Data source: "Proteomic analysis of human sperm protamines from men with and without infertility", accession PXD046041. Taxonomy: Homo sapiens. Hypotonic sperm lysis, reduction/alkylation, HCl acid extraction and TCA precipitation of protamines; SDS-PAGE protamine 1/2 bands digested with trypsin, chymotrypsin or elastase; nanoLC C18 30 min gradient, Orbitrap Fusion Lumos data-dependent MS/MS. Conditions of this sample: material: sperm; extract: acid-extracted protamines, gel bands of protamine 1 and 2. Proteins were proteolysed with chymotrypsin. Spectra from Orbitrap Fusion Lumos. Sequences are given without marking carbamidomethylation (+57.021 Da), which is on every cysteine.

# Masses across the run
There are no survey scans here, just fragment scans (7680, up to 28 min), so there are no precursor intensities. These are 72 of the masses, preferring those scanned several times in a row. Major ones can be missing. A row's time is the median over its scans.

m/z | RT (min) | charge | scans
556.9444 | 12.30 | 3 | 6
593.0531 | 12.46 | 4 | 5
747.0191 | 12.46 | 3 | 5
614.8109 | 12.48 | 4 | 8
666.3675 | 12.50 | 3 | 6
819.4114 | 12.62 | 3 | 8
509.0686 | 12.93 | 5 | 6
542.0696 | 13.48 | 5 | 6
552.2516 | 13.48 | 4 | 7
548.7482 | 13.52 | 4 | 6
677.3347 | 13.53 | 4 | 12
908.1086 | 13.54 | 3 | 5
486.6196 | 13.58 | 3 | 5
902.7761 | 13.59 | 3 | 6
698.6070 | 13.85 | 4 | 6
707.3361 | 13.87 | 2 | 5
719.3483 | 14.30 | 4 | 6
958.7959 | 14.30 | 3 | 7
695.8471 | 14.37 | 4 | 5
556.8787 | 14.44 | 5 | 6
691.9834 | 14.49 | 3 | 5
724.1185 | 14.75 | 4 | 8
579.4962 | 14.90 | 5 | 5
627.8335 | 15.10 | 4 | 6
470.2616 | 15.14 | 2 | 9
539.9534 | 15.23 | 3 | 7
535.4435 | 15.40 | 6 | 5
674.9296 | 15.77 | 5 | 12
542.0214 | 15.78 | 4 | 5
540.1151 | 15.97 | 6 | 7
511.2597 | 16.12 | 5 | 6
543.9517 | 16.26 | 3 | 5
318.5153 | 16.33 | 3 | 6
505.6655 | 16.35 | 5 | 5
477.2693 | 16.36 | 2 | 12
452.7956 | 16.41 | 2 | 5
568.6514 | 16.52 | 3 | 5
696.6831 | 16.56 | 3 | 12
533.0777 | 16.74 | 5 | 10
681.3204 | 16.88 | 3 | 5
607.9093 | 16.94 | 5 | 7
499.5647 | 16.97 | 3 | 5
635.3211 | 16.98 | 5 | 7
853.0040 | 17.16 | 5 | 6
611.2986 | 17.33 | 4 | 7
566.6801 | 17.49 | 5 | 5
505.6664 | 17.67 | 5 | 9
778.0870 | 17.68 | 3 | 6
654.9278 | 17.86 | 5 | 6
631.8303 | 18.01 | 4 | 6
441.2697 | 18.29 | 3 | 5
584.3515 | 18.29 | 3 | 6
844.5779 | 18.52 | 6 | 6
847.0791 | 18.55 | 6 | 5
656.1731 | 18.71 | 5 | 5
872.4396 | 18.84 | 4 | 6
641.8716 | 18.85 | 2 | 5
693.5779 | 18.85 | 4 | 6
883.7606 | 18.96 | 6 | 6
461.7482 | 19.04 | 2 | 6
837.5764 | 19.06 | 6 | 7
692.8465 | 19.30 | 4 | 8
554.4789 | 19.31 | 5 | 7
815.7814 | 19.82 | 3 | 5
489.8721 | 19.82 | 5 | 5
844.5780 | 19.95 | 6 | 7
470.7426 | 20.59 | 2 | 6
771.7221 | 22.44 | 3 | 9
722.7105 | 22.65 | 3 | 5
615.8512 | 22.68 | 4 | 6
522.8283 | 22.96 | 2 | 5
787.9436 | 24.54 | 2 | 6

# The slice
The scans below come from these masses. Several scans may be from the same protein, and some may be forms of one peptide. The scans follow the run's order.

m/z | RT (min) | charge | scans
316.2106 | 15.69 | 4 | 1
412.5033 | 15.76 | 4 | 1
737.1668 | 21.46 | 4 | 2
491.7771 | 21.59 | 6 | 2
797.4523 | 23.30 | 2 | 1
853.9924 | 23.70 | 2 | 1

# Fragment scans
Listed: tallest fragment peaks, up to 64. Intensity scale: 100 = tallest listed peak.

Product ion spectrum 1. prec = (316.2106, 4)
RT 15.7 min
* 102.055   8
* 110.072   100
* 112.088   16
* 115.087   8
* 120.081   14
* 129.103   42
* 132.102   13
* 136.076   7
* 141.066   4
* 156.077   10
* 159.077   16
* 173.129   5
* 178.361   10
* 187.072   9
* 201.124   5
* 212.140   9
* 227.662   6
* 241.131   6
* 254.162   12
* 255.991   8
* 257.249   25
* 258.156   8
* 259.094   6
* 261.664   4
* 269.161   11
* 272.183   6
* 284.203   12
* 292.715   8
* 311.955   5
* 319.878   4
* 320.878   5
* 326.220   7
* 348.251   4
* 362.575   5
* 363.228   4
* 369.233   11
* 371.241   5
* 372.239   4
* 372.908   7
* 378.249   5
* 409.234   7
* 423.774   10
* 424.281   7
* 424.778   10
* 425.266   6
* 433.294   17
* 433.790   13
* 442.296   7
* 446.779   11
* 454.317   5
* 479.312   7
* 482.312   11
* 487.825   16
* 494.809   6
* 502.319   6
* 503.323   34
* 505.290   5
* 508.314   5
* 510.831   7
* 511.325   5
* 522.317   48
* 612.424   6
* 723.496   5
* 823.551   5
Explained peaks: 132.102: y(1) | 269.161: y(2) | 425.266: y(3) | 522.317: y(4) | 261.664: y(4)^2 | 503.323: y(8)^2 | 129.103: b(2)^2 | 505.290: y(4)-NH3 | 494.809: y(8)-NH3^2 | 723.496: b(6)-NH3 | 311.955: precursor-NH3^4 | 371.241: TRI internal | 110.072: H immonium | 112.088: R-NH3 immonium
Best candidate: KKTRIIPRHL (prob. 0.99)

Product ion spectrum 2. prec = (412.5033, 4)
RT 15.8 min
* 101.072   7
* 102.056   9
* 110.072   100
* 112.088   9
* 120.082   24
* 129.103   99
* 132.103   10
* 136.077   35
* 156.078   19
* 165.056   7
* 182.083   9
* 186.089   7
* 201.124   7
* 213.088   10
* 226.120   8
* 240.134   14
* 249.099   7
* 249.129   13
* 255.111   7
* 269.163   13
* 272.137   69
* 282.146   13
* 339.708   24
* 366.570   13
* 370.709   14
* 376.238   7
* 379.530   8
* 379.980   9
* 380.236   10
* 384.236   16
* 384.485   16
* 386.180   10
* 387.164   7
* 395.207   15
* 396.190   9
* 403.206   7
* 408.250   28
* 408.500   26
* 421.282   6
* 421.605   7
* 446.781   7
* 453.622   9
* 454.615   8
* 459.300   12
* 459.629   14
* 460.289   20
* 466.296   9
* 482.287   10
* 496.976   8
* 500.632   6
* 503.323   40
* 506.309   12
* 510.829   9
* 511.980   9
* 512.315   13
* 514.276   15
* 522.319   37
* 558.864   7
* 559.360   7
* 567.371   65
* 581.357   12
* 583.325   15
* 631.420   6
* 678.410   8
Relative to scan 1, this peptide measures about 385.17 Da heavier. The peaks in common include that scan's y(1), y(2), y(4) and y(8)^2.
Explained peaks: 132.103: y(1) | 269.163: y(2) | 522.319: y(4) | 503.323: y(8)^2 | 567.371: y(9)^2 | 631.420: y(10)^2 | 421.282: y(10)^3 | 459.300: y(11)^3 | 272.137: b(2) | 386.180: b(3) | 514.276: b(4) | 408.250: b(10)^3 | 460.289: b(11)^3 | 558.864: y(9)-NH3^2 | 255.111: b(2)-NH3 | 249.129: b(4)-NH3^2 | 110.072: H immonium | 112.088: R-NH3 immonium | 459.629: y(11)^3 iso1 | 559.360: y(9)-NH3^2 iso1
Best candidate: RDNKKTRIIPRHL (prob. 0.99)

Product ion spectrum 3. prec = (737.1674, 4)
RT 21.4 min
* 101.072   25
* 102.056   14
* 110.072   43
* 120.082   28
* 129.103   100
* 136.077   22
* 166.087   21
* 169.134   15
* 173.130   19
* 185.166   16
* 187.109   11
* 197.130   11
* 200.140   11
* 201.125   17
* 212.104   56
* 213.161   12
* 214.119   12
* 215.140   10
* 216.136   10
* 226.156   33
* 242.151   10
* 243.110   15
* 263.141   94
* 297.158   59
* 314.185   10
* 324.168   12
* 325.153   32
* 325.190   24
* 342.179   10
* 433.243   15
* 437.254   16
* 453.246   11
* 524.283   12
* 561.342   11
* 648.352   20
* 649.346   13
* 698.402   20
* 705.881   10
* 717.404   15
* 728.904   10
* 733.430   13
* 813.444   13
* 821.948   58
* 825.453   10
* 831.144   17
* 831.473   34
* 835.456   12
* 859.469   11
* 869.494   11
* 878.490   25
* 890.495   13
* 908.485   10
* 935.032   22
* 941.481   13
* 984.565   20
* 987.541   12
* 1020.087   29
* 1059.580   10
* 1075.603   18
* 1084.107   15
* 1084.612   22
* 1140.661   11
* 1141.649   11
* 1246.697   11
Explained peaks: 433.243: y(4) | 561.342: y(5) | 698.402: y(6) | 835.456: y(7) | 821.948: y(14)^2 | 878.490: y(15)^2 | 935.032: y(16)^2 | 984.565: y(17)^2 | 1020.087: y(18)^2 | 1084.107: y(19)^2 | 1140.661: y(20)^2 | 831.144: y(22)^3 | 243.110: b(3) | 342.179: b(4) | 129.103: y(1)-H2O | 216.136: y(2)-H2O | 813.444: y(14)-NH3^2 | 869.494: y(15)-H2O^2 | 1075.603: y(19)-NH3^2 | 324.168: b(4)-H2O | 325.153: b(4)-NH3 | 437.254: b(5)-H2O | 648.352: b(7)-H2O | 101.072: a(1) | 314.185: a(4) | 214.119: GGV internal | 325.190: LPN internal | 453.246: PNIQ internal | 524.283: PNIQA internal | 102.056: E immonium | 110.072: H immonium | 649.346: b(7)-H2O iso1 | 831.473: y(22)^3 iso1 | 1084.612: y(19)^2 iso1
Best candidate: QGGVLPNIQAVLLPKKTESHHHKAQSK (prob. 0.99)

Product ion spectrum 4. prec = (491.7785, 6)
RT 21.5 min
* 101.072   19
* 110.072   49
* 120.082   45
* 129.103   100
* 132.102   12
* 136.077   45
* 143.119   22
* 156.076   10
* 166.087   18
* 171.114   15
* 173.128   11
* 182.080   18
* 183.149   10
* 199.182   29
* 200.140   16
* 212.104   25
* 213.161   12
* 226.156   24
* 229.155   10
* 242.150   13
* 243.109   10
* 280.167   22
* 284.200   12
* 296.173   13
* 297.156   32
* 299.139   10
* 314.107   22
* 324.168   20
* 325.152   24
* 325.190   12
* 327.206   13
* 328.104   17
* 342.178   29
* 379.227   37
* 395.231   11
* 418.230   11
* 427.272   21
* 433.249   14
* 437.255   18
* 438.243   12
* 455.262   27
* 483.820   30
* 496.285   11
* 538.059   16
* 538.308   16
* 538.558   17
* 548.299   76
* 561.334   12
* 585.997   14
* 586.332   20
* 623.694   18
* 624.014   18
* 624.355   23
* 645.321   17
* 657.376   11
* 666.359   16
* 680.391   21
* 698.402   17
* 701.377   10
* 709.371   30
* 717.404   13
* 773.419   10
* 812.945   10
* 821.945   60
Same neutral mass as scan 3, in a different charge state and at about the same time. Shared peaks include scan 3's b(3), b(4), y(5), y(6) and y(14)^2.
Explained peaks: 561.334: y(5) | 698.402: y(6) | 418.230: y(7)^2 | 645.321: y(11)^2 | 709.371: y(12)^2 | 773.419: y(13)^2 | 821.945: y(14)^2 | 548.299: y(14)^3 | 585.997: y(15)^3 | 623.694: y(16)^3 | 680.391: y(18)^3 | 243.109: b(3) | 342.178: b(4) | 455.262: b(5) | 666.359: b(7) | 129.103: y(1)-H2O | 812.945: y(14)-H2O^2 | 324.168: b(4)-H2O | 325.152: b(4)-NH3 | 437.255: b(5)-H2O | 101.072: a(1) | 427.272: a(5) | 284.200: AVL internal | 325.190: LPN internal | 327.206: GGVL internal | 110.072: H immonium | 586.332: y(15)^3 iso1
Best candidate: QGGVLPNIQAVLLPKKTESHHHKAQSK (prob. 0.99)

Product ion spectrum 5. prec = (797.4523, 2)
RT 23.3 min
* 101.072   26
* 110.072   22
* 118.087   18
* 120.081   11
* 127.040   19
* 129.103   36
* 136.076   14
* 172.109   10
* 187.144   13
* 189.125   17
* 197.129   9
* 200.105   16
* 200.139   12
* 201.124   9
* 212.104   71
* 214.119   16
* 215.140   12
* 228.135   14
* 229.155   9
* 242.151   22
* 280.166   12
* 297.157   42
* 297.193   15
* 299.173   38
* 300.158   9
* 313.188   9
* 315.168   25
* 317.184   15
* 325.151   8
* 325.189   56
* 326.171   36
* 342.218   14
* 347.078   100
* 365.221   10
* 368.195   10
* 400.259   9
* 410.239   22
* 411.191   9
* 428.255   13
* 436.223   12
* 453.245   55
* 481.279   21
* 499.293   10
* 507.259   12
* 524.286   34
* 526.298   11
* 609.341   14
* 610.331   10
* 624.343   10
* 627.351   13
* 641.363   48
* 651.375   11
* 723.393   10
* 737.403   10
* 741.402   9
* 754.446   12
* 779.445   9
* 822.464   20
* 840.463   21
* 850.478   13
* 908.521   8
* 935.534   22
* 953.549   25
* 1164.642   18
Explained peaks: 118.087: y(1) | 189.125: y(2) | 317.184: y(3) | 641.363: y(6) | 754.446: y(7) | 214.119: b(3) | 315.168: b(4) | 428.255: b(5) | 499.293: b(6) | 627.351: b(7) | 741.402: b(9) | 840.463: b(10) | 953.549: b(11) | 1164.642: b(13) | 299.173: y(3)-H2O | 300.158: y(3)-NH3 | 624.343: y(6)-NH3 | 297.157: b(4)-H2O | 410.239: b(5)-H2O | 481.279: b(6)-H2O | 609.341: b(7)-H2O | 610.331: b(7)-NH3 | 723.393: b(9)-H2O | 935.534: b(11)-H2O | 400.259: a(5) | 313.188: IAQ internal | 325.189: LPN internal | 453.245: PNIQ internal | 524.286: PNIQA internal | 101.072: Q immonium
Best candidate: GGVTIAQGGVLPNIQAV (prob. 0.99)

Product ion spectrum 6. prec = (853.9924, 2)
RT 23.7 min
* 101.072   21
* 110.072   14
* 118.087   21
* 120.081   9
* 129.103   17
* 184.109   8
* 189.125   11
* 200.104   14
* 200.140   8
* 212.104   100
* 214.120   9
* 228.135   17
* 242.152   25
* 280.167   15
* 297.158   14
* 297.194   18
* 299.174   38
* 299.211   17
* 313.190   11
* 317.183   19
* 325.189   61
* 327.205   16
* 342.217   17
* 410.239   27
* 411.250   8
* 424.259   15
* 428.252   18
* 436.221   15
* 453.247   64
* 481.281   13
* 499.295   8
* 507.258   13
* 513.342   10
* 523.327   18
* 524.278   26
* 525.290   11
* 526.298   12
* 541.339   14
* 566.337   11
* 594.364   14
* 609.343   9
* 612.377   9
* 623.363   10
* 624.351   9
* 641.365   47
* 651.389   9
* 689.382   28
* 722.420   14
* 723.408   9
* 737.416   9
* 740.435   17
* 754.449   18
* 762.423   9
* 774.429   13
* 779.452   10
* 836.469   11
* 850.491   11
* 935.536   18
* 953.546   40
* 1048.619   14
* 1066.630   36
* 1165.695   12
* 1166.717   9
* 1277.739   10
Against scan 5, this peptide measures about 113.08 Da heavier. Recurring here: scan 5's y(1), y(2), y(3), y(6) and y(7). Shifted by that mass: scan 5's b(3) to 327.205 (b(4) here), b(4) to 428.252 (b(5) here), b(5) to 541.339 (b(6) here), b(6) to 612.377 (b(7) here), b(7) to 740.435 (b(8) here).
Explained peaks: 118.087: y(1) | 189.125: y(2) | 317.183: y(3) | 641.365: y(6) | 754.449: y(7) | 228.135: b(3) | 327.205: b(4) | 428.252: b(5) | 541.339: b(6) | 612.377: b(7) | 740.435: b(8) | 953.546: b(11) | 1066.630: b(12) | 1277.739: b(14) | 299.174: y(3)-H2O | 737.416: y(7)-NH3 | 410.239: b(5)-H2O | 523.327: b(6)-H2O | 594.364: b(7)-H2O | 722.420: b(8)-H2O | 723.408: b(8)-NH3 | 779.452: b(9)-H2O | 836.469: b(10)-H2O | 935.536: b(11)-H2O | 1048.619: b(12)-H2O | 200.140: a(3) | 299.211: a(4) | 513.342: a(6) | 214.120: GGV internal | 313.190: IAQ internal | 325.189: LPN internal | 424.259: VLPN internal | 453.247: PNIQ internal | 524.278: PNIQA internal | 101.072: Q immonium | 411.250: b(5)-H2O iso1 | 525.290: PNIQA internal iso1
Best candidate: LGGVTIAQGGVLPNIQAV (prob. 0.99)

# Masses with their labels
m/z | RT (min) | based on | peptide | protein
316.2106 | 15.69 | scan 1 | KKTRIIPRHL | H2AC1 (or a close relative)
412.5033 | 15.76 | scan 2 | RDNKKTRIIPRHL | H2AC1 (or a close relative)
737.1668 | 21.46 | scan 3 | QGGVLPNIQAVLLPKKTESHHHKAQSK | H2AC1
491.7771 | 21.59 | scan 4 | QGGVLPNIQAVLLPKKTESHHHKAQSK | H2AC1
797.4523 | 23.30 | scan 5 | GGVTIAQGGVLPNIQAV | H2AC1 (or a close relative)
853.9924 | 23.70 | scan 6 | LGGVTIAQGGVLPNIQAV | H2AC1 (or a close relative)

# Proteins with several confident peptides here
- Scans 1, 2, 3, 4, 5 and 6: 5 peptides of Histone H2A type 1-A (H2AC1, Q96QV6). These scans cover residues 72-84 and 98-131 of its 131 residues. 4 of the peptides could also come from a close relative.